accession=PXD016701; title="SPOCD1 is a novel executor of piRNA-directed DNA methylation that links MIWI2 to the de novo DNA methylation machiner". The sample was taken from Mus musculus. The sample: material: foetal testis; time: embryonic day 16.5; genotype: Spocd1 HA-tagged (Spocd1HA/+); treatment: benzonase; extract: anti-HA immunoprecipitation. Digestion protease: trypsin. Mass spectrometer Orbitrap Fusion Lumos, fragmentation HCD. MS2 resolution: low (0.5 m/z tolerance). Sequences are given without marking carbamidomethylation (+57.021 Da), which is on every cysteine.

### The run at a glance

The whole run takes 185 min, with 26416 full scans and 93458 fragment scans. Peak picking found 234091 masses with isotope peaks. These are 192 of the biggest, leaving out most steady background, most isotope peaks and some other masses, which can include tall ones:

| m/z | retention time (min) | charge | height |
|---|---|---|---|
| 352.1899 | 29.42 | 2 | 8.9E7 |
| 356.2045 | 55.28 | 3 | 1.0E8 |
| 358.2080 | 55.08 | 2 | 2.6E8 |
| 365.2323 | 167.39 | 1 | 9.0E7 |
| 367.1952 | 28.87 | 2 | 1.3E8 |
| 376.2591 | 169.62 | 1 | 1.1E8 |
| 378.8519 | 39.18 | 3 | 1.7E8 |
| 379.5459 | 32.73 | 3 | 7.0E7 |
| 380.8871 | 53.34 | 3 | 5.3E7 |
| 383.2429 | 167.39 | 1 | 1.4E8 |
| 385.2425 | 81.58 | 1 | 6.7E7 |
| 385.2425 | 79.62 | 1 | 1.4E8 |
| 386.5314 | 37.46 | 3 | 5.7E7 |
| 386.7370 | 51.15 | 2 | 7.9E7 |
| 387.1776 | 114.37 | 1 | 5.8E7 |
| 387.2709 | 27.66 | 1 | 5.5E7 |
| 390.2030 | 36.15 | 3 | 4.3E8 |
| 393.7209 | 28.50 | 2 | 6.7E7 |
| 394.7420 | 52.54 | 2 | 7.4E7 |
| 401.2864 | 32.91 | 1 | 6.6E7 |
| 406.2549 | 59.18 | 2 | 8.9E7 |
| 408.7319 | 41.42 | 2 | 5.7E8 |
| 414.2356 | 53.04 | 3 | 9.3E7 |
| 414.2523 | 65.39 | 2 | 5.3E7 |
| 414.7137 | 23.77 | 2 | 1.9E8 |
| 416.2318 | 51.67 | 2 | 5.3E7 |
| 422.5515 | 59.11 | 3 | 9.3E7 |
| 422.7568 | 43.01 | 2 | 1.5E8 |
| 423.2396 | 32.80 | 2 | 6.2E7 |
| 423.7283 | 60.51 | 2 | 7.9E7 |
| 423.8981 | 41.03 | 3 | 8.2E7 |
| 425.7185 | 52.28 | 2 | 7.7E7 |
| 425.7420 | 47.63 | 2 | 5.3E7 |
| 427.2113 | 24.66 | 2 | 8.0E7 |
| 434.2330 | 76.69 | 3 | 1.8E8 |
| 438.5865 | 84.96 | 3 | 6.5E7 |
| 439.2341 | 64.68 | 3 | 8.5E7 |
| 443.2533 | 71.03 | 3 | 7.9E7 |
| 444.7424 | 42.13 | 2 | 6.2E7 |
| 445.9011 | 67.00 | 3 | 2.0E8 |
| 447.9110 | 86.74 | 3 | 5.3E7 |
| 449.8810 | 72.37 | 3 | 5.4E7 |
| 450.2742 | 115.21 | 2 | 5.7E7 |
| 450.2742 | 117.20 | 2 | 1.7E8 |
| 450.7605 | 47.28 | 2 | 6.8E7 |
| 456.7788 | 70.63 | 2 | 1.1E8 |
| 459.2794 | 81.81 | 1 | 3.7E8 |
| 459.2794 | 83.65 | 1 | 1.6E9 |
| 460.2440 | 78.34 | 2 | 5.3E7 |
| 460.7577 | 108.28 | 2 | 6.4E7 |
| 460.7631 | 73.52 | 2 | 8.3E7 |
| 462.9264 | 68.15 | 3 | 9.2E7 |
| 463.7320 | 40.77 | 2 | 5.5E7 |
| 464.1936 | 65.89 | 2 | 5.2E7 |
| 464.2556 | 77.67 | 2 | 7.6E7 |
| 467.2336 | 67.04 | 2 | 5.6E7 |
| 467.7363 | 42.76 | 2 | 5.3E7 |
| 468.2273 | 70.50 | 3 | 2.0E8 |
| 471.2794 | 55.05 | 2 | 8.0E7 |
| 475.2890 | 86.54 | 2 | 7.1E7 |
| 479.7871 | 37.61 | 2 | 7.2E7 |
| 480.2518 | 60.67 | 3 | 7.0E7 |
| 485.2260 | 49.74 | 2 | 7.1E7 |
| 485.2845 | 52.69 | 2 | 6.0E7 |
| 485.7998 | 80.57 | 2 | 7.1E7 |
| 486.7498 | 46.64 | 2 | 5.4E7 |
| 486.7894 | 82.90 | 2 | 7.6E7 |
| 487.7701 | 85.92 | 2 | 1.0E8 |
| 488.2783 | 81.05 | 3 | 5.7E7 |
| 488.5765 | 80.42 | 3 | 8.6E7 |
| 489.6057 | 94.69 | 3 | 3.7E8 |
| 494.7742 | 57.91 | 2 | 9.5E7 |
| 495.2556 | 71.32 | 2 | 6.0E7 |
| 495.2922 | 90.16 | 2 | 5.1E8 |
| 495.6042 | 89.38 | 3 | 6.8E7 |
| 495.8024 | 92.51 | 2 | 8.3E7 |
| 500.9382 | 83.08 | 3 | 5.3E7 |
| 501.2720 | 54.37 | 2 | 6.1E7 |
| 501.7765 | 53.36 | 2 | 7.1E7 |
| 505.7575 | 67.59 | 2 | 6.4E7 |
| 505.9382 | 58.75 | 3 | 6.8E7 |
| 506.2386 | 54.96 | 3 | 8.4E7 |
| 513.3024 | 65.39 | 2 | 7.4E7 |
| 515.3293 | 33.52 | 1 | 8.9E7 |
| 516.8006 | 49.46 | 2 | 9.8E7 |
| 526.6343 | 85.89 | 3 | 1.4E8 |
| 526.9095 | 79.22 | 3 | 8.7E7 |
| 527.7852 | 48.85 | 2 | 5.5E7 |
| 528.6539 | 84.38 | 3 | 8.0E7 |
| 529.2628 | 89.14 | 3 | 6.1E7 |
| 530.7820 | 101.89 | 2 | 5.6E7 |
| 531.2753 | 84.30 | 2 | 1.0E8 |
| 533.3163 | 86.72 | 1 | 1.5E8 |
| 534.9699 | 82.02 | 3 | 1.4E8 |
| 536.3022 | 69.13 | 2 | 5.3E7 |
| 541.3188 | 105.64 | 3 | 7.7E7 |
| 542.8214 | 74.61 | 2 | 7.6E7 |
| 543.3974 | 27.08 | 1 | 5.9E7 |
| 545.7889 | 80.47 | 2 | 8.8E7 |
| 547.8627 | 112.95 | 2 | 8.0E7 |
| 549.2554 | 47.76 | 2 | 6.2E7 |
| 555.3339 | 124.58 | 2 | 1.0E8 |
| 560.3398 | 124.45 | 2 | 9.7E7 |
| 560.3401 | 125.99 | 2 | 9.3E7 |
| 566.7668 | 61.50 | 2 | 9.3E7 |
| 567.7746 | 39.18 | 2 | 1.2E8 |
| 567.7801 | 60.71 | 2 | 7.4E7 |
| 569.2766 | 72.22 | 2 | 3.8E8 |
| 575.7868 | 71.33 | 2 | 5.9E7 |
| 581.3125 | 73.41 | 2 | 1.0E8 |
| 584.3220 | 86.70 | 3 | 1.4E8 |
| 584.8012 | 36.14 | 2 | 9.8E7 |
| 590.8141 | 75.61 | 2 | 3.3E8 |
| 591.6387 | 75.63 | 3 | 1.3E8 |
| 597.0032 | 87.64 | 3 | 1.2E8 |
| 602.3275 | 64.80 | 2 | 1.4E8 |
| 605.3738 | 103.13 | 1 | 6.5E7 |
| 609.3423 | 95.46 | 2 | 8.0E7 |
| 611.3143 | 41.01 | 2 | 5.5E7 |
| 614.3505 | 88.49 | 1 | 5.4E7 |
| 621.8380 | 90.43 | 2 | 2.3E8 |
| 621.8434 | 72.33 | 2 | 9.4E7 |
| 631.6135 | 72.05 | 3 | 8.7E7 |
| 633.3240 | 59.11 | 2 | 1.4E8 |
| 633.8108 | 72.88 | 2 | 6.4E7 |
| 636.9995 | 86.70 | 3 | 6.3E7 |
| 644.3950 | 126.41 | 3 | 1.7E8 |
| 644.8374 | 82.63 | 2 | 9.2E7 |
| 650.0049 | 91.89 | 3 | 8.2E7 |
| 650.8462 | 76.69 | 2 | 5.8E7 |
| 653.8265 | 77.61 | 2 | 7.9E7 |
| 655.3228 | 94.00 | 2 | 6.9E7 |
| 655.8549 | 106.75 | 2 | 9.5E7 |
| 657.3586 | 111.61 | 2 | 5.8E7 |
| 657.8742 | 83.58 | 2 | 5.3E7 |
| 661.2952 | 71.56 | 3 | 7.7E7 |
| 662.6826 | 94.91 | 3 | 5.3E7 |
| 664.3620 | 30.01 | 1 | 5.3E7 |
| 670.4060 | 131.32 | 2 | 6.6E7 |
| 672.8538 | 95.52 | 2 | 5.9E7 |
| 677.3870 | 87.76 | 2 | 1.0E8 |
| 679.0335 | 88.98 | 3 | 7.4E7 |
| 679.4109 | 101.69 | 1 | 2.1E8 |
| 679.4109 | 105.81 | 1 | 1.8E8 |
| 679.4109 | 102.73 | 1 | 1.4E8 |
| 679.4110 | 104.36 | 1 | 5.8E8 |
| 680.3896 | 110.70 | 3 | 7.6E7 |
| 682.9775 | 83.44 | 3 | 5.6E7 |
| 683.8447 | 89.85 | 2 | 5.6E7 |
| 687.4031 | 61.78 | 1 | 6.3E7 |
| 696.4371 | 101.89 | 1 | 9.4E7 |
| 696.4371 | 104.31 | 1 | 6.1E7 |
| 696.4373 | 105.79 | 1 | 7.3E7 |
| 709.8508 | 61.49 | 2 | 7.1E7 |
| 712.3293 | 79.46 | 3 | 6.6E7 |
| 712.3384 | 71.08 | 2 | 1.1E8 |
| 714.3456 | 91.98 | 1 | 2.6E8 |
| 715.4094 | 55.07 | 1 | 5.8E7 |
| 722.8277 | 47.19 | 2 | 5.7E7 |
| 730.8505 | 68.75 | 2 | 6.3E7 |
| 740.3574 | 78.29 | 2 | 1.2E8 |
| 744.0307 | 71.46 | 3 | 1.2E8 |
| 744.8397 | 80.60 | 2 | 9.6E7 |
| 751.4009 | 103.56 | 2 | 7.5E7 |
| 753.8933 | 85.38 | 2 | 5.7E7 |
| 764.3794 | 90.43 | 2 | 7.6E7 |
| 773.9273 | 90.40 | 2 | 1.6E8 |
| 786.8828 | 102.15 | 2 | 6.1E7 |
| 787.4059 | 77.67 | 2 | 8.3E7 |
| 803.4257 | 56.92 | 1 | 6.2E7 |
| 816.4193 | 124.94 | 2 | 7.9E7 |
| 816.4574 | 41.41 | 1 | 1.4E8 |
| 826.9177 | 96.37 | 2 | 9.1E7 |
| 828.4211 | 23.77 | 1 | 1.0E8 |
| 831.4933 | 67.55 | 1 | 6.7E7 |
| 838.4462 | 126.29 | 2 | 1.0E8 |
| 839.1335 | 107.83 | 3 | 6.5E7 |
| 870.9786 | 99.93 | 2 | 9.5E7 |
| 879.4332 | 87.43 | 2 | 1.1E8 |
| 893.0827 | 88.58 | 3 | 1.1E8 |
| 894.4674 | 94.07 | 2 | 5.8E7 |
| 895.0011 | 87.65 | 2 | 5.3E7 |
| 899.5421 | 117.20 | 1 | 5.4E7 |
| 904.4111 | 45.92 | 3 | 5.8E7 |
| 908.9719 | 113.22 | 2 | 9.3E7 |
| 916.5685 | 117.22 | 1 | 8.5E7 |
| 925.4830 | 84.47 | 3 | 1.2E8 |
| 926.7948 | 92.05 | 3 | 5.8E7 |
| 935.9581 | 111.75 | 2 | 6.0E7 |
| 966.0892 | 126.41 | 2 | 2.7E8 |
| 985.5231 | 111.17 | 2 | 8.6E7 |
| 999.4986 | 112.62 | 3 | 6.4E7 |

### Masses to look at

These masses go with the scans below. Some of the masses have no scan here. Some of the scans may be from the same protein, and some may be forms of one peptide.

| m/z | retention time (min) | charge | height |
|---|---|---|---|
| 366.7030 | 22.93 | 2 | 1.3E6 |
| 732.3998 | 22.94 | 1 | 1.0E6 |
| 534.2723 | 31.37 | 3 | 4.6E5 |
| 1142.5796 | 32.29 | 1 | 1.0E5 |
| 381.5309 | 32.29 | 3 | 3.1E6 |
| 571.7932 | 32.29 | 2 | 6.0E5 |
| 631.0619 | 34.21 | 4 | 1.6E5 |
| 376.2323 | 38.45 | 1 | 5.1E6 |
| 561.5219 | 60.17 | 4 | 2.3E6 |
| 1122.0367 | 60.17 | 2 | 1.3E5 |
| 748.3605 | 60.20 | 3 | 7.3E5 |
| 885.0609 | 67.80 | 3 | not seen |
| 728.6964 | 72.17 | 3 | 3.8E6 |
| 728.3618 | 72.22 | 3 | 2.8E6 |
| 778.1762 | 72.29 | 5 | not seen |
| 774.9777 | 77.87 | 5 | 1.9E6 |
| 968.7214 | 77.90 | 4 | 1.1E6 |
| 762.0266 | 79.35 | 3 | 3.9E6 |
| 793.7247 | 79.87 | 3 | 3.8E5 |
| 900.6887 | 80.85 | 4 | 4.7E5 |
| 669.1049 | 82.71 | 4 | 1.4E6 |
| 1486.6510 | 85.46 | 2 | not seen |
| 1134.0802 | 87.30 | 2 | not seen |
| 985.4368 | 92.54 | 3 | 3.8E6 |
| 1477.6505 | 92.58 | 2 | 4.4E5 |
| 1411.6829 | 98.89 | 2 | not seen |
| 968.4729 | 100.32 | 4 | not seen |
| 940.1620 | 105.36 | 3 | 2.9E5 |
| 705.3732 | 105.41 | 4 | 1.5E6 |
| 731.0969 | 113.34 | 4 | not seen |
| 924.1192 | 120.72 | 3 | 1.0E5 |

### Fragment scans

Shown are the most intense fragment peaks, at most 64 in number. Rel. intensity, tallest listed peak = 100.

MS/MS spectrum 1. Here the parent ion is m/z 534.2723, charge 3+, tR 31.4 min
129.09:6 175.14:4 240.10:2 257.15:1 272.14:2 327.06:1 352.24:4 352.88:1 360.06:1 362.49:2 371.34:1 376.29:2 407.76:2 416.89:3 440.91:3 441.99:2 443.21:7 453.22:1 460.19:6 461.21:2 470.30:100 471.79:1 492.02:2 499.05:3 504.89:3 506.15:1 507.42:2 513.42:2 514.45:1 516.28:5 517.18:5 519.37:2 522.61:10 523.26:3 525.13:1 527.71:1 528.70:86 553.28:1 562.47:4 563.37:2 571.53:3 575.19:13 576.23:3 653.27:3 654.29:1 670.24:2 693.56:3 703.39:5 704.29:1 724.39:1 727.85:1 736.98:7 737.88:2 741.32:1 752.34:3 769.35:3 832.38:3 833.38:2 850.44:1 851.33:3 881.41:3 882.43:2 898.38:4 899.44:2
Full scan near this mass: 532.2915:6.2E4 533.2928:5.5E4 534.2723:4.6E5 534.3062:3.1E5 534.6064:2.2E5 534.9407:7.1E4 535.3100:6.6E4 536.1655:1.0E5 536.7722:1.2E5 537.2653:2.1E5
Annotated peaks: 175.14 y1 +R, 460.19 y4 +STP, 575.19 y5 +D, 703.39 y6 +K, 352.24 y6^2, 832.38 y7 +E, 416.89 y7^2, 693.56 y13^2, 736.98 y14^2 +S, 516.28 b5, 769.35 b8 +PGV, 898.38 b9 +E, 443.21 y4-NH3, 653.27 b7-NH3, 752.34 b8-NH3, 881.41 b9-NH3, 470.30 b14-H2O^3, 461.21 y4 13C, 576.23 y5 13C, 654.29 b7-NH3 13C, 704.29 y6 13C, 833.38 y7 13C, 882.43 b9-NH3 13C, 899.44 b9 13C
Sequence: QSSRGPGVEKDSTPR (99%)

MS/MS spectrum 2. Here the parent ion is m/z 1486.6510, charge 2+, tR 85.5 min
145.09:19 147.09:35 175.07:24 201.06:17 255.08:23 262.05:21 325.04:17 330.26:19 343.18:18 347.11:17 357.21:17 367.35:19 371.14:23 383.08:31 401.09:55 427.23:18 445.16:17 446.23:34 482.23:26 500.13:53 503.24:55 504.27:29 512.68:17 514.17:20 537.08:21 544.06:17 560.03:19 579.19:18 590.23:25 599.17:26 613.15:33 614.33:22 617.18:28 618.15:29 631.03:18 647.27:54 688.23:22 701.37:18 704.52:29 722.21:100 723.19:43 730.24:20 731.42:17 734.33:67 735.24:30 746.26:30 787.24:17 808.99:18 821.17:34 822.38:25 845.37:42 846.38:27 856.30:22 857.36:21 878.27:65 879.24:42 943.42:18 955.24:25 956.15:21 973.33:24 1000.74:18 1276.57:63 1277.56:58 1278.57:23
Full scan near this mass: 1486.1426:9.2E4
Annotated peaks: 175.07 y1 +R, 262.05 y2 +S, 446.23 y4 +PS, 503.24 y5 +G, 590.23 y6 +S, 647.27 y7 +G, 734.33 y8 +S, 821.17 y9 +S, 878.27 y10 +G, 1276.57 y14, 401.09 b4, 617.18 b6 +SE, 730.24 b7 +L, 845.37 b8 +D, 973.33 b9 +Q, 383.08 b4-H2O, 599.17 b6-H2O, 735.24 y8 13C, 846.38 b8 13C, 879.24 y10 13C, 1277.56 y14 13C
Sequence: VSVDSELDQPSTSM(+15.99)SDPGPFGSSGSGPSSR picked at isotope +2 (95%)

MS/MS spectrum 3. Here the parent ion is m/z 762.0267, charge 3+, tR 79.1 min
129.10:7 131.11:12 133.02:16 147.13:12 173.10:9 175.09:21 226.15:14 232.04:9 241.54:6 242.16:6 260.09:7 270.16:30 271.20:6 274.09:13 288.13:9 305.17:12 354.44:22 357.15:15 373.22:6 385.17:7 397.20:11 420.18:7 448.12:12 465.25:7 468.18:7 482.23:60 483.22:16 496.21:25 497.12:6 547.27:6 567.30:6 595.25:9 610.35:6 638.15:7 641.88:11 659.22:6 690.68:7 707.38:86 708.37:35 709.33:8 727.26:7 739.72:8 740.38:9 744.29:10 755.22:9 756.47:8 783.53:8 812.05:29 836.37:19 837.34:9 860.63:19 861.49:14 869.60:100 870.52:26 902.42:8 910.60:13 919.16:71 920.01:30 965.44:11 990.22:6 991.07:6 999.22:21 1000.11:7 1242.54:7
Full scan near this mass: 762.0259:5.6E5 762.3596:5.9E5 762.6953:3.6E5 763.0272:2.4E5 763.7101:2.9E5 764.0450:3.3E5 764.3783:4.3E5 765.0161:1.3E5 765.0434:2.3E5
Annotated peaks: 175.09 y1 +R, 385.17 y3 +PL, 482.23 y4 +P, 242.16 y4^2, 610.35 y5 +Q, 707.38 y6 +P, 354.44 y6^2, 836.37 y7 +E, 965.44 y8 +E, 1242.54 y10 +YN, 739.72 y12^2 +HV, 783.53 y13^2 +S, 812.05 y14^2 +G, 869.60 y15^2 +N(+0.98), 919.16 y16^2 +V, 448.12 b4, 547.27 b5 +V, 270.16 y2-H2O, 465.25 y4-NH3, 260.09 a3, 420.18 a4, 288.13 y2 or b3, 999.22 y17^2 or b18^2, 483.22 y4 13C, 708.37 y6 13C, 837.34 y7 13C
Sequence: SSLCVN(+0.98)GSHVYNEEPQPPLR (95%)

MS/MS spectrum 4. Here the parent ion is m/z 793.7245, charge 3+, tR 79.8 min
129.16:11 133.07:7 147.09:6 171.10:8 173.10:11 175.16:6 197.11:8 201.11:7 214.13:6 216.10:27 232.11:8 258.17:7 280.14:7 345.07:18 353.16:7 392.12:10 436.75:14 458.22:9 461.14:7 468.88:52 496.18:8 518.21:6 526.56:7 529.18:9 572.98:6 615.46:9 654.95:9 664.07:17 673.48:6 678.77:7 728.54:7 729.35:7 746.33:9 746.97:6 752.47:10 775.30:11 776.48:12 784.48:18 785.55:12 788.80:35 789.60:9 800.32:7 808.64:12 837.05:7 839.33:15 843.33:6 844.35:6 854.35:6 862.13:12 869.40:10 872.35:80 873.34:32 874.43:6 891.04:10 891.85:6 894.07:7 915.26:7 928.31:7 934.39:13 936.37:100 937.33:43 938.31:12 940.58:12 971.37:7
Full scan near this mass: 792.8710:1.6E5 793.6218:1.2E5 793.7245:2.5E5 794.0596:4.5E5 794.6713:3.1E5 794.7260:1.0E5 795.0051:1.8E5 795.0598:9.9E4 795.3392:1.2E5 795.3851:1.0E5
Annotated peaks: 175.16 y1 +R, 496.18 y4 +SSM(+15.99), 839.33 y7 +SQQ, 936.37 y8 +P, 468.88 y8^2, 518.21 y9^2 +V, 862.13 y16^2, 216.10 b2 +SQ, 345.07 b3 +E, 173.10 b3^2, 458.22 b4 +L, 529.18 b5 +A, 843.33 b8 +KEG, 572.98 b11^2 +FGP, 392.12 y3-NH3, 869.40 b17-H2O^2, 937.33 y8 13C
Sequence: SQELAKEGFGPLSVPSQQSSM(+15.99)R (99%)

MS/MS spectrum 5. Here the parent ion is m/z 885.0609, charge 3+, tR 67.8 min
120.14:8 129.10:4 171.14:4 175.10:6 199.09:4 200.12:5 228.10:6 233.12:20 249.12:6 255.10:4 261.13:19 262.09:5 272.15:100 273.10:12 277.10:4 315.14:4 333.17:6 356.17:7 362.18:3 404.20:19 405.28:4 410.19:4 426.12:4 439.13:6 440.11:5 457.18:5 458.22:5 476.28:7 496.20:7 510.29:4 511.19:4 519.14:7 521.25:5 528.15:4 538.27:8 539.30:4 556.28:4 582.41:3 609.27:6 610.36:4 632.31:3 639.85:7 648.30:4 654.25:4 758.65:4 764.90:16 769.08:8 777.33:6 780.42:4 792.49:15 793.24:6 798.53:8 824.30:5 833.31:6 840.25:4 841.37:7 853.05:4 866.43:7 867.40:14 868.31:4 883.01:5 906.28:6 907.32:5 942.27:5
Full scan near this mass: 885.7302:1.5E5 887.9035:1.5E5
Annotated peaks: 175.10 y1 +R, 333.17 y3 +TG, 404.20 y4 +A, 519.14 y5 +N(+0.98), 648.30 y6 +E, 777.33 y7 +E, 906.28 y8 +E, 639.85 y11^2 +DKE, 833.31 y14^2 +EEE, 883.01 y15^2 +V, 764.90 y20^3, 798.53 y21^3 +T, 261.13 b2 +LF, 362.18 b3 +T, 315.14 y3-H2O, 792.49 y21-H2O^3, 233.12 a2, 120.14 imm(F), 405.28 y4 13C
Sequence: LFTPTNSQVEEEDKEEEEN(+0.98)ATGR (98%)

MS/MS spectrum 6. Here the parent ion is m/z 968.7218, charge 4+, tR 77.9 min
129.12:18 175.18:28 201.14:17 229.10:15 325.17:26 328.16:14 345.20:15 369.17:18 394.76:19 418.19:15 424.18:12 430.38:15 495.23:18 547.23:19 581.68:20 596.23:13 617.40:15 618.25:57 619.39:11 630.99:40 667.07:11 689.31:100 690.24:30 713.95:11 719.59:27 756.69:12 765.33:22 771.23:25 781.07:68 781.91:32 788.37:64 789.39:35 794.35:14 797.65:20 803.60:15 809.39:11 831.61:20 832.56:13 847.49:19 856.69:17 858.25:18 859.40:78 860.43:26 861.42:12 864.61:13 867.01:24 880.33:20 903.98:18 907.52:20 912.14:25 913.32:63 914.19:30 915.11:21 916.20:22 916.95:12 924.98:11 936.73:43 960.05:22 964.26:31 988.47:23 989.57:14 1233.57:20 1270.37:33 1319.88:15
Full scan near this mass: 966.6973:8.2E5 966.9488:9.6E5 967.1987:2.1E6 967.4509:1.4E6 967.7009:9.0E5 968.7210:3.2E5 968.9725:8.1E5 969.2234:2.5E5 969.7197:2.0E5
Annotated peaks: 175.18 y1 +R, 418.19 y3 +KD, 547.23 y4 +E, 618.25 y5 +A, 689.31 y6 +A, 345.20 y6^2, 788.37 y7 +V, 394.76 y7^2, 859.40 y8 +A, 430.38 y8^2, 988.47 y9 +E, 1233.57 y12 +ASS, 617.40 y12^2, 867.01 y17^2, 719.59 y21^3, 856.69 y25^3, 129.12 b2 +GA, 596.23 b12^2, 794.35 b16^2, 803.60 b24^3, 1270.37 b25^2 +M, 1319.88 b26^2 +V, 880.33 b26^3, 903.98 b27^3 +A, 781.07 y23^3 or y15^2, 619.39 y5 13C, 690.24 y6 13C, 789.39 y7 13C, 860.43 y8 13C, 989.57 y9 13C
Sequence: GASCSGEEEGARLPEGKPVQVATPMVASSEAVAAEKDR picked at isotope +1 (99%)

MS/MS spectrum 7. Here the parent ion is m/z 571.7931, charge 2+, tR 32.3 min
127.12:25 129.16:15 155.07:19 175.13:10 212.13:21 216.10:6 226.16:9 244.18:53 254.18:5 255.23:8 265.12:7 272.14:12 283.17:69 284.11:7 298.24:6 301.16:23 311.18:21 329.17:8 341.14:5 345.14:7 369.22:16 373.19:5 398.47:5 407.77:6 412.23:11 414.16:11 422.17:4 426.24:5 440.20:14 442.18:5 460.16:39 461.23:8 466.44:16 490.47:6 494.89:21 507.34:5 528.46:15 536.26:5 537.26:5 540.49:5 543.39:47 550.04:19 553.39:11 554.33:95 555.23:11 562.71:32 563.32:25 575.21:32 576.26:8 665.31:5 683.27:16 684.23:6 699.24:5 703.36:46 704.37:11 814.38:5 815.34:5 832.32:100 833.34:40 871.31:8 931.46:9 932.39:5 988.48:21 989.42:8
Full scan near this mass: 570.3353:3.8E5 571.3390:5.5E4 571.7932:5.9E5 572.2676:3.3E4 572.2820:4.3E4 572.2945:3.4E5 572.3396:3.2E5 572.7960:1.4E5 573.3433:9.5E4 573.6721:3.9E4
Compared with scan 1, the neutral mass is about 458.22 Da lighter. Recurring here: that scan's y1, y4, y5, y6 and y7. Moved by the same mass: that scan's b8 to 311.18 (b4 here), b9 to 440.20 (b5 here).
Annotated peaks: 175.13 y1 +R, 272.14 y2 +P, 373.19 y3 +T, 460.16 y4 +S, 575.21 y5 +D, 703.36 y6 +K, 832.32 y7 +E, 931.46 y8 +V, 466.44 y8^2, 988.48 y9 +G, 494.89 y9^2, 543.39 y10^2 +P, 155.07 b2 +GP, 212.13 b3 +G, 311.18 b4 +V, 440.20 b5 +E, 683.27 b7 +KD, 871.31 b9 +ST, 254.18 y2-H2O, 442.18 y4-H2O, 814.38 y7-H2O, 422.17 b5-H2O, 665.31 b7-H2O, 127.12 a2, 283.17 a4, 412.23 a5, 562.71 parent-H2O^2, 461.23 y4 13C, 576.26 y5 13C, 684.23 b7 13C, 704.37 y6 13C, 833.34 y7 13C, 932.39 y8 13C, 989.42 y9 13C
Sequence: GPGVEKDSTPR (99%)

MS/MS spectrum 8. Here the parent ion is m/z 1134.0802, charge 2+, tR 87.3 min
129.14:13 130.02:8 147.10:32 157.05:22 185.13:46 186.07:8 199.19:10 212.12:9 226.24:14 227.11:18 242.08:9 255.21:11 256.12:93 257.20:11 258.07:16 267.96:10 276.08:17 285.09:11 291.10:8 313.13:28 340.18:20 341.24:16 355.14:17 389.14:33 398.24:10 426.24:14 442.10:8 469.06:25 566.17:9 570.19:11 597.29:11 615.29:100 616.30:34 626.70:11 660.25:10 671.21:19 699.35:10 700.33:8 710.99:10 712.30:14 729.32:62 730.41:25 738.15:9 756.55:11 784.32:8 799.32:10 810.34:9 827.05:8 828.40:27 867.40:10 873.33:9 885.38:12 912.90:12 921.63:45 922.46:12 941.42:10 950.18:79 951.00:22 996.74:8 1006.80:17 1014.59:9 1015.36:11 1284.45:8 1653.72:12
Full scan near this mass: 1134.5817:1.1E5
Annotated peaks: 147.10 y1 +K, 276.08 y2 +E, 389.14 y3 +L, 615.29 y5 +PE, 729.32 y6 +N, 828.40 y7 +V, 1014.59 y8 +W, 921.63 y15^2, 950.18 y16^2 +G, 185.13 b2 +AL, 256.12 b3 +A, 426.24 b5 +IG, 867.40 b9, 827.05 b15^2, 129.14 y1-H2O, 258.07 y2-H2O, 597.29 y5-H2O, 712.30 y6-NH3, 810.34 y7-H2O, 157.05 a2, 398.24 a5, 616.30 y5 13C, 730.41 y6 13C
Sequence: ALAIGPQESKEEWVNPELEK (99%)

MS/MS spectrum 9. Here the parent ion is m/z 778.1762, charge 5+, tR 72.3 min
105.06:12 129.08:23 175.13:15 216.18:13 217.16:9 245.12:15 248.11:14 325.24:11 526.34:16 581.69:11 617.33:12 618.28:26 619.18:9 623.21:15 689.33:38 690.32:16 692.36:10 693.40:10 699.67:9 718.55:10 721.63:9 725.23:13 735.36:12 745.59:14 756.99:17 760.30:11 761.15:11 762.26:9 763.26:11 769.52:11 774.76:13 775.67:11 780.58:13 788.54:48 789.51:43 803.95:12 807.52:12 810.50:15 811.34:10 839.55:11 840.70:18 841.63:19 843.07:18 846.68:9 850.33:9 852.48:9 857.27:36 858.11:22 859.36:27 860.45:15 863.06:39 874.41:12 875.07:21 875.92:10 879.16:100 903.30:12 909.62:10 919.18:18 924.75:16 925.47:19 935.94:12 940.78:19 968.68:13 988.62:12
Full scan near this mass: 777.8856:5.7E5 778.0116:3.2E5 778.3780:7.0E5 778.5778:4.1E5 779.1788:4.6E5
Annotated peaks: 175.13 y1 +R, 618.28 y5, 689.33 y6 +A, 788.54 y7 +V, 859.36 y8 +A, 617.33 y12^2, 839.55 y16^2, 875.07 y17^2 +A, 129.08 b2 +GA, 216.18 b3 +S, 760.30 b8-H2O, 988.62 y19^2 or y9, 774.76 parent-H2O^5, 619.18 y5 13C, 690.32 y6 13C, 860.45 y8 13C
Sequence: GASCSGEEEGARLPEGKPVQVATPM(+15.99)VASSEAVAAEKDR (90%)

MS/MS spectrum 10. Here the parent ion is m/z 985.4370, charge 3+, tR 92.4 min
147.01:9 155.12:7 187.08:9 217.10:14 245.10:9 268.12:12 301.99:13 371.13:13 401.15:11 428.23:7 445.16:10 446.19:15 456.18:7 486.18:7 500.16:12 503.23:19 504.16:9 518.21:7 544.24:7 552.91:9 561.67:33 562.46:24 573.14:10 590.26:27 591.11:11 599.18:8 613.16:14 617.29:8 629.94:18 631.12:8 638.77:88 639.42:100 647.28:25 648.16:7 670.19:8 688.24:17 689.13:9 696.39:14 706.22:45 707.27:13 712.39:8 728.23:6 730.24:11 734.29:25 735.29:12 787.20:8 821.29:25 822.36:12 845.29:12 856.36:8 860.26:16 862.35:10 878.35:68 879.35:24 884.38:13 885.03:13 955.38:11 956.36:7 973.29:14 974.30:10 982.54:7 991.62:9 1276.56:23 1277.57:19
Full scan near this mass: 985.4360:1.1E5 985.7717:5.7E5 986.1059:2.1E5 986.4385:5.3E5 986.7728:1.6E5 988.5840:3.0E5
Annotated peaks: 446.19 y4, 503.23 y5 +G, 590.26 y6 +S, 647.28 y7 +G, 734.29 y8 +S, 821.29 y9 +S, 878.35 y10 +G, 561.67 y12^2 +PF, 1276.56 y14 +PG, 638.77 y14^2, 696.39 y15^2 +D, 991.62 y21^2, 187.08 b2 +VS, 401.15 b4 +VD, 617.29 b6 +SE, 730.24 b7 +L, 845.29 b8 +D, 973.29 b9 +Q, 245.10 y2-NH3, 428.23 y4-H2O, 486.18 y5-NH3, 860.26 y10-H2O, 982.54 y21-H2O^2, 268.12 b3-H2O, 599.18 b6-H2O, 712.39 b7-H2O, 955.38 b9-H2O, 629.94 b12^2 or y14-H2O^2, 591.11 y6 13C, 648.16 y7 13C, 735.29 y8 13C, 822.36 y9 13C, 879.35 y10 13C, 974.30 b9 13C
Sequence: VSVDSELDQPSTSMSDPGPFGSSGSGPSSR (99%)

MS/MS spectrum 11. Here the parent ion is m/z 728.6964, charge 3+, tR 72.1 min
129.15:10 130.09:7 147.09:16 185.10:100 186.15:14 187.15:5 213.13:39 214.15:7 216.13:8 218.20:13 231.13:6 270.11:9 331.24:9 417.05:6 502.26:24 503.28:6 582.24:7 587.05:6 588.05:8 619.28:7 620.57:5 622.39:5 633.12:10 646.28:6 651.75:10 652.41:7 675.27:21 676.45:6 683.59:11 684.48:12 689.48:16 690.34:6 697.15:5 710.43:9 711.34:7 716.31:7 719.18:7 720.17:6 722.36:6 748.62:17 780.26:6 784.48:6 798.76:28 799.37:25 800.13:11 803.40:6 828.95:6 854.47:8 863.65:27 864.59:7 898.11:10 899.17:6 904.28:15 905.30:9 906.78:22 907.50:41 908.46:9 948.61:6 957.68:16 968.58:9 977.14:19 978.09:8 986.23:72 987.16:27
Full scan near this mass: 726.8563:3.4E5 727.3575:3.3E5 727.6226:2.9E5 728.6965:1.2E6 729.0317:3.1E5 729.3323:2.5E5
Annotated peaks: 147.09 y1 +K, 218.20 y2 +A, 331.24 y3 +L, 675.27 y6 +SQE, 803.40 y7 +K, 904.28 y8 +T, 619.28 y11^2 +GFE, 748.62 y13^2 +EE, 863.65 y15^2 +ET, 906.78 y16^2 +S, 957.68 y17^2 +T, 986.23 y18^2 +G, 213.13 b2 +VL, 270.11 b3 +G, 502.26 b10^2, 129.15 y1-H2O, 898.11 y16-H2O^2, 977.14 y18-H2O^2, 185.10 a2, 798.76 y14^2 or b15^2, 676.45 y6 13C, 905.30 y8 13C
Sequence: VLGTSETEEGFETKSQELAK picked at isotope +1 (99%)

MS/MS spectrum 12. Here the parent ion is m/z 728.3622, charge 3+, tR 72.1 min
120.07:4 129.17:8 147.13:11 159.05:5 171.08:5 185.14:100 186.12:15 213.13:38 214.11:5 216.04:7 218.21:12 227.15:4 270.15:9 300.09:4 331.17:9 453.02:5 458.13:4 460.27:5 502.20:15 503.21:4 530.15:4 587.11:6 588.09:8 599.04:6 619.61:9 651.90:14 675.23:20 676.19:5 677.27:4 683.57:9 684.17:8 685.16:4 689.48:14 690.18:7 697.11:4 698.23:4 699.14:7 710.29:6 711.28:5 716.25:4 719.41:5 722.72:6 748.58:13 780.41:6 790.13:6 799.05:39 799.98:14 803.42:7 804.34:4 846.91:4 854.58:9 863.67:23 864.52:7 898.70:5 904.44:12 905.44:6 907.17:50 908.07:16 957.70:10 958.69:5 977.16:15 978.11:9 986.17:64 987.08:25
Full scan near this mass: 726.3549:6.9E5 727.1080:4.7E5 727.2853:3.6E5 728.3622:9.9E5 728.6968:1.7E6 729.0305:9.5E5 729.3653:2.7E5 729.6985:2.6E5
Annotated peaks: 147.13 y1 +K, 218.21 y2 +A, 331.17 y3 +L, 460.27 y4 +E, 803.42 y7 +KSQ, 904.44 y8 +T, 619.61 y11^2 +GFE, 748.58 y13^2 +EE, 799.05 y14^2 +T, 863.67 y15^2 +E, 907.17 y16^2 +S, 957.70 y17^2 +T, 986.17 y18^2 +G, 213.13 b2 +VL, 270.15 b3 +G, 502.20 b10^2, 129.17 y1-H2O, 854.58 y15-H2O^2, 977.16 y18-H2O^2, 185.14 a2, 120.07 imm(F), 804.34 y7 13C, 905.44 y8 13C
Sequence: VLGTSETEEGFETKSQELAK (99%)

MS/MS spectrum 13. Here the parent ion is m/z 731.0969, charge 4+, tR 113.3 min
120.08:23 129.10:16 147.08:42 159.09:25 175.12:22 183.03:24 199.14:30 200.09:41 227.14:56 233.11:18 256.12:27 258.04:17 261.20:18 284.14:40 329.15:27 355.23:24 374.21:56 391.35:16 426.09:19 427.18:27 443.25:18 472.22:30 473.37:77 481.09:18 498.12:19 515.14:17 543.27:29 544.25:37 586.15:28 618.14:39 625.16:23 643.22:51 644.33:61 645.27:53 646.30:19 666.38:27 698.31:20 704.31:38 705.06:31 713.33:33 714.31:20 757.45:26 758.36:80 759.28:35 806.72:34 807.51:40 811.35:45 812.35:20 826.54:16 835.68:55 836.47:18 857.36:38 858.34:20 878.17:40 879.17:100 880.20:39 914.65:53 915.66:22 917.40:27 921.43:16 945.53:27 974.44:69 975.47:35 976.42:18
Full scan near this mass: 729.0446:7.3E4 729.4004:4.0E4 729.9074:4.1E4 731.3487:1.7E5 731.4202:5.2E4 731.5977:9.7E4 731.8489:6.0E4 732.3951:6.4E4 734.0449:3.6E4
Annotated peaks: 175.12 y1 +R, 443.25 y3 +MH, 544.25 y4 +T, 645.27 y5 +T, 758.36 y6 +L, 857.36 y7 +V, 806.72 y14^2, 835.68 y15^2 +G, 879.17 y16^2 +S, 914.65 y17^2 +A, 200.09 b2 +AQ, 329.15 b3 +E, 515.14 b5 +AD, 586.15 b6 +A, 643.22 b7 +G, 811.35 b9 +PA, 826.54 y15-H2O^2, 183.03 b2-NH3, 498.12 b5-NH3, 625.16 b7-H2O, 704.31 b15^2 or y19^3, 159.09 imm(W), 646.30 y5 13C, 759.28 y6 13C, 812.35 b9 13C, 858.34 y7 13C
Sequence: AQEADAGPAPWASGPNAACELVLTTMHR (99%)

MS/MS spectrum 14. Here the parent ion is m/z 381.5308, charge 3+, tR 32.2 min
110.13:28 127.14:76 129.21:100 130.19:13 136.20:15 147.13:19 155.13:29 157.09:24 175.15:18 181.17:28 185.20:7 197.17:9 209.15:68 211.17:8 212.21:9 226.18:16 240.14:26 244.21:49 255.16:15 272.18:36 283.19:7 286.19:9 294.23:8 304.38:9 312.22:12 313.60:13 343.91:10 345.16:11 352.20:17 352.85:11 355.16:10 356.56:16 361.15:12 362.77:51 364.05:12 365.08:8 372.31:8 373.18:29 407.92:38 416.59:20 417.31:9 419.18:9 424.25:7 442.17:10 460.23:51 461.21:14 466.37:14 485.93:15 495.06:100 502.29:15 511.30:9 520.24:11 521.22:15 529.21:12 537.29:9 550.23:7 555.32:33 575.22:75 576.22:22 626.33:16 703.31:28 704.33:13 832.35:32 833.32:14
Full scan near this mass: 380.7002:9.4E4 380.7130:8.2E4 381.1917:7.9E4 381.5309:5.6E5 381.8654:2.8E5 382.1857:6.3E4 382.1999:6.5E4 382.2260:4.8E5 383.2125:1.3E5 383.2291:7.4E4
Same neutral mass as scan 7, at another charge and at about the same time. Recurring here: that scan's y2, y3, y4, y5, y6, y7, y8^2 and y9^2.
Annotated peaks: 175.15 y1 +R, 272.18 y2 +P, 373.18 y3 +T, 460.23 y4 +S, 575.22 y5 +D, 703.31 y6 +K, 352.20 y6^2, 832.35 y7 +E, 416.59 y7^2, 466.37 y8^2 +V, 495.06 y9^2 +G, 362.77 y10^3 +P, 155.13 b2 +GP, 157.09 y1-H2O, 255.16 y2-NH3, 355.16 y3-H2O, 442.17 y4-H2O, 550.23 b6-H2O, 127.14 a2, 283.19 a4, 461.21 y4 13C, 576.22 y5 13C, 704.33 y6 13C, 833.32 y7 13C
Sequence: GPGVEKDSTPR (99%)

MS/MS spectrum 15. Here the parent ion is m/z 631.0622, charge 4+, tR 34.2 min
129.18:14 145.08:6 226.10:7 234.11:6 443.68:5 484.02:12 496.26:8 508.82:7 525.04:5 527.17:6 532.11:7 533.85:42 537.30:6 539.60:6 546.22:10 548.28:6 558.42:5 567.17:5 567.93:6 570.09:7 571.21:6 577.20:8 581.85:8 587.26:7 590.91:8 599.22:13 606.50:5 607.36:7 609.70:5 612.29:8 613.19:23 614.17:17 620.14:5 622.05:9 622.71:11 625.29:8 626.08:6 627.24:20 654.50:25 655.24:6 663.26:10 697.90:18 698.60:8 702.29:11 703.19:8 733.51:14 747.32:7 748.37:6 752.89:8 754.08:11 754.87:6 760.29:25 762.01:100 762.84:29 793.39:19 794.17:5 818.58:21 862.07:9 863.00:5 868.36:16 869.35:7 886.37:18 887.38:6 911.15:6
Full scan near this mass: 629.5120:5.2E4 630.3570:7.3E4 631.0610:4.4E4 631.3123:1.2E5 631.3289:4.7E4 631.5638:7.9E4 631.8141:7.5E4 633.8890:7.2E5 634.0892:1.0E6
Annotated peaks: 654.50 y12^2, 697.90 y13^2 +S, 733.51 y14^2 +A, 762.01 y15^2 +G, 818.58 y16^2 +L, 546.22 y16^3, 862.07 y17^2 +S, 760.29 y23^3, 145.08 b2 +GS, 702.29 b8, 886.37 b10 +PS, 443.68 b10^2, 752.89 y15-H2O^2, 226.10 b3-H2O, 868.36 b10-H2O, 793.39 b17^2 or y24^3, 887.38 b10 13C
Sequence: GSVGEKGSPSLGASPHHSSTGEEKAK (90%)

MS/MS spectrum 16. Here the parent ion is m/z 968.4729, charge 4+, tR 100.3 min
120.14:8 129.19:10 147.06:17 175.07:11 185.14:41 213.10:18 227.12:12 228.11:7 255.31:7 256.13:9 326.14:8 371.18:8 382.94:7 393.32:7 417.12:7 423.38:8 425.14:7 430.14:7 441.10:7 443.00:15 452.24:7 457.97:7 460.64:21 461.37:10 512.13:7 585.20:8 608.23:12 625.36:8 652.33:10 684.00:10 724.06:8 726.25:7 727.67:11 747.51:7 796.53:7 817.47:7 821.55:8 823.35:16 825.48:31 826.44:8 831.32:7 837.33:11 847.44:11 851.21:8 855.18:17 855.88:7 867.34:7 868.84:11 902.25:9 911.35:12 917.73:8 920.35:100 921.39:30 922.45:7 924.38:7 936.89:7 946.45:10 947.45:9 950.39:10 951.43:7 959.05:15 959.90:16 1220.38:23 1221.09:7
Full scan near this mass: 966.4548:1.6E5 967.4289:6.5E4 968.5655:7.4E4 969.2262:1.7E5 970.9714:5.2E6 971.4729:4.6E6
Annotated peaks: 175.07 y1 +R, 608.23 y5, 823.35 y7 +SQ, 920.35 y8 +P, 460.64 y8^2, 1220.38 y34^3, 213.10 b2 +VL, 371.18 b4 +GT, 817.47 b8, 946.45 b9 +E, 185.14 a2, 825.48 y23-H2O^3 or y23-NH3^3, 120.14 imm(F), 921.39 y8 13C
Sequence: VLGTSETEEGFETKSQELAKEGFGPLSVPSQQSSMR (90%)

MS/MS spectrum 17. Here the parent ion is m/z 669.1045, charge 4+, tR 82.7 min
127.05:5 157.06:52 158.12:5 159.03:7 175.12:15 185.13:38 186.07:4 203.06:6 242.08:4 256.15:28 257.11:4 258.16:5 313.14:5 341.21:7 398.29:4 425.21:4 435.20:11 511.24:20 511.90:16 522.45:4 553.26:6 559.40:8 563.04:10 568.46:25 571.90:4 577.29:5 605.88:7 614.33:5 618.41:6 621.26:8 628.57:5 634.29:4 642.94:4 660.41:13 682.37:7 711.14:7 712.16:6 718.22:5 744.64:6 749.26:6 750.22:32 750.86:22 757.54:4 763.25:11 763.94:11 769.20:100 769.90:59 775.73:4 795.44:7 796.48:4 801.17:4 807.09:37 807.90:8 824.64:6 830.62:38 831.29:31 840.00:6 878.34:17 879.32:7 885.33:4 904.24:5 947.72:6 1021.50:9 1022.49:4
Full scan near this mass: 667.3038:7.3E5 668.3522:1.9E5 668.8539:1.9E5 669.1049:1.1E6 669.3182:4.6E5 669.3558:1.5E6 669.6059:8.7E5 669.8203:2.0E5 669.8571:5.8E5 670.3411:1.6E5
Against scan 8, the neutral mass is about 406.24 Da heavier. Recurring here: scan 8's b2 and b3. Shifted by that mass: that scan's y1 to 553.26 (y4 here), y2 to 682.37 (y5 here), y3 to 795.44 (y6 here), y5 to 1021.50 (y8 here).
Annotated peaks: 175.12 y1 +R, 425.21 y3 +LH, 553.26 y4 +K, 682.37 y5 +E, 795.44 y6 +L, 1021.50 y8 +PE, 511.24 y8^2, 568.46 y9^2 +N, 840.00 y13^2, 904.24 y14^2 +K, 947.72 y15^2 +S, 750.22 y18^3 +PQE, 769.20 y19^3 +G, 807.09 y20^3 +I, 830.62 y21^3 +A, 185.13 b2 +AL, 256.15 b3 +A, 563.04 b11^2, 769.90 b14^2 +EWV, 157.06 a2 or y1-H2O, 763.25 b8-NH3 or y19-H2O^3, 159.03 imm(W), 796.48 y6 13C, 1022.49 y8 13C
Sequence: ALAIGPQESKEEWVNPELEKLHR (99%)

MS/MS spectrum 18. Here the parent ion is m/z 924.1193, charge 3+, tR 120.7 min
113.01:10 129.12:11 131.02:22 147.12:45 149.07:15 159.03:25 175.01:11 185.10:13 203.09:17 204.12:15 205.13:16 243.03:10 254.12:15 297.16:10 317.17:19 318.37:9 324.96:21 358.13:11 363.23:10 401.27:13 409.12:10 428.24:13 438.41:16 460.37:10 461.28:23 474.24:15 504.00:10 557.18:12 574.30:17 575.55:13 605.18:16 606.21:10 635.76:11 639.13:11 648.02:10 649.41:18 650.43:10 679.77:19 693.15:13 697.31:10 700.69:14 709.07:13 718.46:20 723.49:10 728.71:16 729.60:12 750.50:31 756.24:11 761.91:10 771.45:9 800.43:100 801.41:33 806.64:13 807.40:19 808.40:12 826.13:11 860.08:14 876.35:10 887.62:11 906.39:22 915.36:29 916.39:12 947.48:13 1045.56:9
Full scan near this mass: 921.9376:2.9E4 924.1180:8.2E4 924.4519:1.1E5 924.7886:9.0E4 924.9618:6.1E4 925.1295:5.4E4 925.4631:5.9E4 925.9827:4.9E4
Annotated peaks: 147.12 y1 +K, 317.17 y3 +LG, 461.28 y5 +GS, 574.30 y6 +L, 800.43 y8 +PE, 915.36 y9 +D, 750.50 y15^2, 129.12 y1-H2O, 876.35 b8-H3PO4, 947.48 b9-H3PO4, 474.24 b9-H3PO4^2, 649.41 b5 or y13-H2O^2, 807.40 b15^2 or y16^2, 801.41 y8 13C, 916.39 y9 13C
Sequence: KYDLES(+79.97)ASAILPSSALEDPELGSLGK (55%); KYDLESAS(+79.97)AILPSSALEDPELGSLGK (40%)
These differ only in where the modification sits.

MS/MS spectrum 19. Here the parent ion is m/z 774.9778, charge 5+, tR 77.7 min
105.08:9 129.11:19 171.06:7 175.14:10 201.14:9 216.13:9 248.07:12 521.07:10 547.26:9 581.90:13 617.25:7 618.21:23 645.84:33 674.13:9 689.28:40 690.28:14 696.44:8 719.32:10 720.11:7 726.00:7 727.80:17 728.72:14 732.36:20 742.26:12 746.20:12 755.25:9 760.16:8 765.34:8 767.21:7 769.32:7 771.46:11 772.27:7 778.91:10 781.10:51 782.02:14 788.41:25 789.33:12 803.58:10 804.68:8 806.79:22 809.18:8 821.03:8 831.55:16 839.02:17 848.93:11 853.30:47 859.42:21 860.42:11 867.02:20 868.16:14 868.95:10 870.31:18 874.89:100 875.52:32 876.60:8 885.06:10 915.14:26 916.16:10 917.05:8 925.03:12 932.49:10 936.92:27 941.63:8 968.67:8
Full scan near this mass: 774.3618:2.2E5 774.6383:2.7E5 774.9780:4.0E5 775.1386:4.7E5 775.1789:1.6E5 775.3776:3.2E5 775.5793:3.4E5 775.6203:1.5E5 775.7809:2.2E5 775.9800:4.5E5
Against scan 9, the neutral mass is about 15.99 Da lighter. The peaks in common include scan 9's b2, b3, y1, y5, y6, y7, y8 and y12^2. Shifted by that mass, divided by the ion's charge: scan 9's y16^2 to 831.55, y17^2 to 867.02.
Annotated peaks: 175.14 y1 +R, 547.26 y4 +EKD, 618.21 y5 +A, 689.28 y6 +A, 788.41 y7 +V, 859.42 y8 +A, 581.90 y11^2 +SSE, 617.25 y12^2 +A, 732.36 y14^2 +MV, 831.55 y16^2 +TP, 867.02 y17^2 +A, 129.11 b2 +GA, 216.13 b3 +S, 760.16 b8-H2O, 781.10 y23^3 or y15^2, 690.28 y6 13C, 789.33 y7 13C, 860.42 y8 13C
Sequence: GASCSGEEEGARLPEGKPVQVATPMVASSEAVAAEKDR (90%)

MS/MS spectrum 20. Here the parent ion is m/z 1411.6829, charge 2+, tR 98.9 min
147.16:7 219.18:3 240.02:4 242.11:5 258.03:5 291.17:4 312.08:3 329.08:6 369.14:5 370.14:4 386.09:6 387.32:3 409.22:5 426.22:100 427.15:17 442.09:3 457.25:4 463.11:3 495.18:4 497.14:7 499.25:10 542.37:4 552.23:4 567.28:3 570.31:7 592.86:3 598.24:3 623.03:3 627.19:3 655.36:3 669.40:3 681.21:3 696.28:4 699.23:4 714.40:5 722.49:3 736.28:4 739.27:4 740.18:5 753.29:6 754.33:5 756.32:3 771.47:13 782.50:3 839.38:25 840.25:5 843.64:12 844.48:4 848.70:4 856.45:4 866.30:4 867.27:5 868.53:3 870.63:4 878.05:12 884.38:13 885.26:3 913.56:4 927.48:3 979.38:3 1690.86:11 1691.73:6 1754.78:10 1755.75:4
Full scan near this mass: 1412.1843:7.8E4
Annotated peaks: 329.08 y3 +GPR, 426.22 y4 +P, 669.40 y6 +QD, 782.50 y7 +L, 839.38 y8 +G, 1754.78 y17, 878.05 y17^2, 913.56 y18^2 +A, 242.11 b2 +LQ, 499.25 b4 +QE, 570.31 b5 +A, 627.19 b6 +G, 714.40 b7 +S, 771.47 b8 +G, 884.38 b9 +I, 312.08 y3-NH3, 409.22 y4-NH3, 552.23 b5-H2O, 696.28 b7-H2O, 753.29 b8-H2O, 867.27 b9-NH3, 542.37 a5, 856.45 a9, 427.15 y4 13C, 840.25 y8 13C, 885.26 b9 13C, 1755.75 y17 13C
Sequence: LQQEAGSGILAPAGM(+15.99)GLEEDGLQDPGPR (99%)

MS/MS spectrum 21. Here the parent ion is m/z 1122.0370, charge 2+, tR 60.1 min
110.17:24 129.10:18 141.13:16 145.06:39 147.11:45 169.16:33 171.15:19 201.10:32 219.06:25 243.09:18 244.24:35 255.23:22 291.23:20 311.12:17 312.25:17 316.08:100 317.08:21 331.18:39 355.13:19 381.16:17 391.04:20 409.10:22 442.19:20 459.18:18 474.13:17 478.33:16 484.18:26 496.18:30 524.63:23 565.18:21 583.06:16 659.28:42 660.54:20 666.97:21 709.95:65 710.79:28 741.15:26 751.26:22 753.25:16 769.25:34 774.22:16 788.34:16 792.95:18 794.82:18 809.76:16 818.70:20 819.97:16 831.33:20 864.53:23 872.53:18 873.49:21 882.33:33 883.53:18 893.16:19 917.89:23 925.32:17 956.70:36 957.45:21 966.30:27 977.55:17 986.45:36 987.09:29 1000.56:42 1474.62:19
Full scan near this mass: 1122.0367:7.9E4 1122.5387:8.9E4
Annotated peaks: 147.11 y1 +K, 244.24 y2 +P, 331.18 y3 +S, 459.18 y4 +Q, 659.28 y6 +SI, 774.22 y7 +D, 1474.62 y14, 831.33 y15^2 +W, 917.89 y17^2 +SS, 986.45 y18^2 +H, 409.10 b4, 496.18 b5 +S, 583.06 b6 +S, 769.25 b7 +W, 882.33 b8 +L, 792.95 b15^2, 1000.56 b19^2, 129.10 y1-H2O, 442.19 y4-NH3, 977.55 y18-H2O^2, 391.04 b4-H2O, 565.18 b6-H2O, 751.26 b7-H2O, 381.16 a4, 110.17 imm(H), 883.53 b8 13C
Sequence: SPSHSSWLSTEGGRDSIQSPK (99%)

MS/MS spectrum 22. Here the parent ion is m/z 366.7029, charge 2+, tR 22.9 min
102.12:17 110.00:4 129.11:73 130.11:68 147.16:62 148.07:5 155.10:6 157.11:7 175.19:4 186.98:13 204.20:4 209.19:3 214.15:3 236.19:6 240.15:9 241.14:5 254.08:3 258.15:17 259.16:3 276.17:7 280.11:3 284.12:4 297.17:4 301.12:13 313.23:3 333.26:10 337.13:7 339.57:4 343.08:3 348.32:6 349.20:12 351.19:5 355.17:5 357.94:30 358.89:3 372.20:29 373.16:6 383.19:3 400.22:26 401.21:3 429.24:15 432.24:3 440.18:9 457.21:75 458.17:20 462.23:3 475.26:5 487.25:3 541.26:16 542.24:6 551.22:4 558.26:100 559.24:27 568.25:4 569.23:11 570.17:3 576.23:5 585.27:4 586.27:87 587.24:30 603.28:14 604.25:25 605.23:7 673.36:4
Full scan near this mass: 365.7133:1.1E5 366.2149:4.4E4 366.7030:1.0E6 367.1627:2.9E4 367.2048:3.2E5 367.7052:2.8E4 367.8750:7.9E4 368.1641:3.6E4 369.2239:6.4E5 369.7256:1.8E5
Annotated peaks: 147.16 y1 +K, 276.17 y2 +E, 333.26 y3 +G, 432.24 y4 +V, 576.23 y6 +GS, 214.15 b2 +RG, 301.12 b3 +S, 400.22 b4 +V, 457.21 b5 +G, 586.27 b6 +E, 258.15 y2-H2O, 284.12 b3-NH3, 383.19 b4-NH3, 440.18 b5-NH3, 568.25 b6-H2O, 569.23 b6-NH3, 129.11 a1, 372.20 a4, 429.24 a5, 357.94 parent-H2O^2, 401.21 b4 13C, 458.17 b5 13C, 570.17 b6-NH3 13C, 587.24 b6 13C
Sequence: RGSVGEK (99%)

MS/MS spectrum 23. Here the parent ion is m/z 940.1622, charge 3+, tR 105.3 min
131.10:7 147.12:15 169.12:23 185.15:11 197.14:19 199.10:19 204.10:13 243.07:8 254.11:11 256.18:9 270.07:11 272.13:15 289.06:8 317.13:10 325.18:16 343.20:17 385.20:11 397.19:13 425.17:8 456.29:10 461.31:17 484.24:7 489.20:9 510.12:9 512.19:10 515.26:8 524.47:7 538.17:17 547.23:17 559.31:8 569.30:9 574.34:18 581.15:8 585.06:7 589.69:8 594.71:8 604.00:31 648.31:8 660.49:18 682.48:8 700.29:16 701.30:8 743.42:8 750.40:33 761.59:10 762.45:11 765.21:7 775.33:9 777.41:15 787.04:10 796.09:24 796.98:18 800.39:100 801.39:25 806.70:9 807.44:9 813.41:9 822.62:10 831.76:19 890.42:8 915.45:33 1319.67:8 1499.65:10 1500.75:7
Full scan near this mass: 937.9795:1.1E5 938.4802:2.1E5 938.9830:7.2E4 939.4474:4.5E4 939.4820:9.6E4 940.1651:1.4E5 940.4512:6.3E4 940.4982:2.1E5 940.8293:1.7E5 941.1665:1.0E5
Annotated peaks: 147.12 y1 +K, 204.10 y2 +G, 317.13 y3 +L, 461.31 y5 +GS, 574.34 y6 +L, 800.39 y8 +PE, 915.45 y9 +D, 1499.65 y15, 750.40 y15^2, 648.31 b5, 325.18 b5^2, 777.41 b6 +E, 547.23 b10^2, 604.00 b11^2 +I, 1319.67 b12 +L, 660.49 b12^2, 796.09 b15^2 +PSS, 831.76 b16^2 +A, 743.42 b14-H2O^2, 822.62 b16-H2O^2, 787.04 b15-H2O^2 or b22^3, 801.39 y8 13C, 1500.75 y15 13C
Sequence: KKYDLESASAILPSSALEDPELGSLGK (99%)

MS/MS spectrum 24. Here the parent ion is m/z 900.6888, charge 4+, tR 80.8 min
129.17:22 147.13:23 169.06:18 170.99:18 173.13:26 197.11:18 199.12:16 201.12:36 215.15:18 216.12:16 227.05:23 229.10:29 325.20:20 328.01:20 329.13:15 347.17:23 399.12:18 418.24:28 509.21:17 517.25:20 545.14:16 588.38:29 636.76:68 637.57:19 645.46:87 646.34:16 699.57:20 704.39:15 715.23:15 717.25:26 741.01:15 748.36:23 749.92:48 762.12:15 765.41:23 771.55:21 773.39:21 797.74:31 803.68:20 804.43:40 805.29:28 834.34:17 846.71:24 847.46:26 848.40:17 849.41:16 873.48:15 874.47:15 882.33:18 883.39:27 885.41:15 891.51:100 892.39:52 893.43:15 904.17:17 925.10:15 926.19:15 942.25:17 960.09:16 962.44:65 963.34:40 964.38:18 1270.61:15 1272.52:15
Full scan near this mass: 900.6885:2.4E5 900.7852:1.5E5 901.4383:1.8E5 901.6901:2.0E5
Against scan 19, the neutral mass is about 271.13 Da lighter. Shifted by that mass: that scan's y5 to 347.17 (y3 here), y6 to 418.24 (y4 here), y7 to 517.25 (y5 here), y8 to 588.38 (y6 here).
Annotated peaks: 147.13 y1 +K, 347.17 y3 +AE, 418.24 y4 +A, 517.25 y5 +V, 588.38 y6 +A, 717.25 y7 +E, 804.43 y8 +S, 891.51 y9 +S, 962.44 y10 +A, 645.46 y13^2 +PMV, 873.48 y9-H2O, 874.47 y9-NH3, 129.17 b2 or y1-H2O, 892.39 y9 13C, 963.34 y10 13C
Sequence: GASCSGEEEGARLPEGKPVQVATPMVASSEAVAAEK (90%)

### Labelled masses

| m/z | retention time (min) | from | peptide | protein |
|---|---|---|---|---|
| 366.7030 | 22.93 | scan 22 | RGSVGEK | Rab11fip5 |
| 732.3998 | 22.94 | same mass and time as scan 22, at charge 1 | RGSVGEK | Rab11fip5 |
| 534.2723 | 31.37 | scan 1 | QSSRGPGVEKDSTPR | Rab11fip5 |
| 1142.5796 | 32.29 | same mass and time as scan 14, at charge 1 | GPGVEKDSTPR | Rab11fip5 |
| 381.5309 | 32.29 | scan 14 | GPGVEKDSTPR | Rab11fip5 |
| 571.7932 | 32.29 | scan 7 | GPGVEKDSTPR | Rab11fip5 |
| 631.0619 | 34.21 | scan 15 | GSVGEKGSPSLGASPHHSSTGEEKAK | Rab11fip5 |
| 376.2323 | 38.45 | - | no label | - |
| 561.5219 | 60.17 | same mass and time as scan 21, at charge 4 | SPSHSSWLSTEGGRDSIQSPK | Rab11fip5 |
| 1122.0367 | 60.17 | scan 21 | SPSHSSWLSTEGGRDSIQSPK | Rab11fip5 |
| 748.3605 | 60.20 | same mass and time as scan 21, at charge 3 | SPSHSSWLSTEGGRDSIQSPK | Rab11fip5 |
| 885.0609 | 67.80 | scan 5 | LFTPTNSQVEEEDKEEEEN(+0.98)ATGR | Rab11fip5 |
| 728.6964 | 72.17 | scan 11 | VLGTSETEEGFETKSQELAK picked at isotope +1 | Rab11fip5 |
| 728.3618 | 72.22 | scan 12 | VLGTSETEEGFETKSQELAK | Rab11fip5 |
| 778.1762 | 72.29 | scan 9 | GASCSGEEEGARLPEGKPVQVATPM(+15.99)VASSEAVAAEKDR | Rab11fip5 |
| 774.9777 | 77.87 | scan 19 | GASCSGEEEGARLPEGKPVQVATPMVASSEAVAAEKDR | Rab11fip5 |
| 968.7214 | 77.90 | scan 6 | GASCSGEEEGARLPEGKPVQVATPMVASSEAVAAEKDR picked at isotope +1 | Rab11fip5 |
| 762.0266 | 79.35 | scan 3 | SSLCVN(+0.98)GSHVYNEEPQPPLR | Rab11fip5 |
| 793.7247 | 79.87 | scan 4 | SQELAKEGFGPLSVPSQQSSM(+15.99)R | Rab11fip5 |
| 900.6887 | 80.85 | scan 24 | GASCSGEEEGARLPEGKPVQVATPMVASSEAVAAEK | Rab11fip5 |
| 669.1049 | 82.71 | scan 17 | ALAIGPQESKEEWVNPELEKLHR | Rab11fip5 |
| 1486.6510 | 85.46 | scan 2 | VSVDSELDQPSTSM(+15.99)SDPGPFGSSGSGPSSR picked at isotope +2 | Rab11fip5 |
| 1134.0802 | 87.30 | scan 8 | ALAIGPQESKEEWVNPELEK | Rab11fip5 |
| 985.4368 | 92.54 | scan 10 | VSVDSELDQPSTSMSDPGPFGSSGSGPSSR | Rab11fip5 |
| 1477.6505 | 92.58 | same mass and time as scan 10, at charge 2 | VSVDSELDQPSTSMSDPGPFGSSGSGPSSR | Rab11fip5 |
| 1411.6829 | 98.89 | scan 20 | LQQEAGSGILAPAGM(+15.99)GLEEDGLQDPGPR | Rab11fip5 |
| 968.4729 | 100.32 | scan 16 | VLGTSETEEGFETKSQELAKEGFGPLSVPSQQSSMR | Rab11fip5 |
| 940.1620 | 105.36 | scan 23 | KKYDLESASAILPSSALEDPELGSLGK | Rab11fip5 |
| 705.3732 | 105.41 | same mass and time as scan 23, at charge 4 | KKYDLESASAILPSSALEDPELGSLGK | Rab11fip5 |
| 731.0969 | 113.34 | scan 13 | AQEADAGPAPWASGPNAACELVLTTMHR | Rab11fip5 |
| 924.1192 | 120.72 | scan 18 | KYDLES(+79.97)ASAILPSSALEDPELGSLGK (site uncertain) | Rab11fip5 |

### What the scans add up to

- Scans 1, 2, 3, 4, 5, 6, 7, 8, 9, 10, 11, 12, 13, 14, 15, 16, 17, 18, 19, 20, 21, 22, 23 and 24: 19 peptides of Rab11 family-interacting protein 5 (Rab11fip5, Q6ZQ33). These scans cover residues 123-150, 236-262, 313-333, 369-388, 447-484, 507-533, 681-708, 736-765, 919-979 and 1034-1069 of its 1353 residues.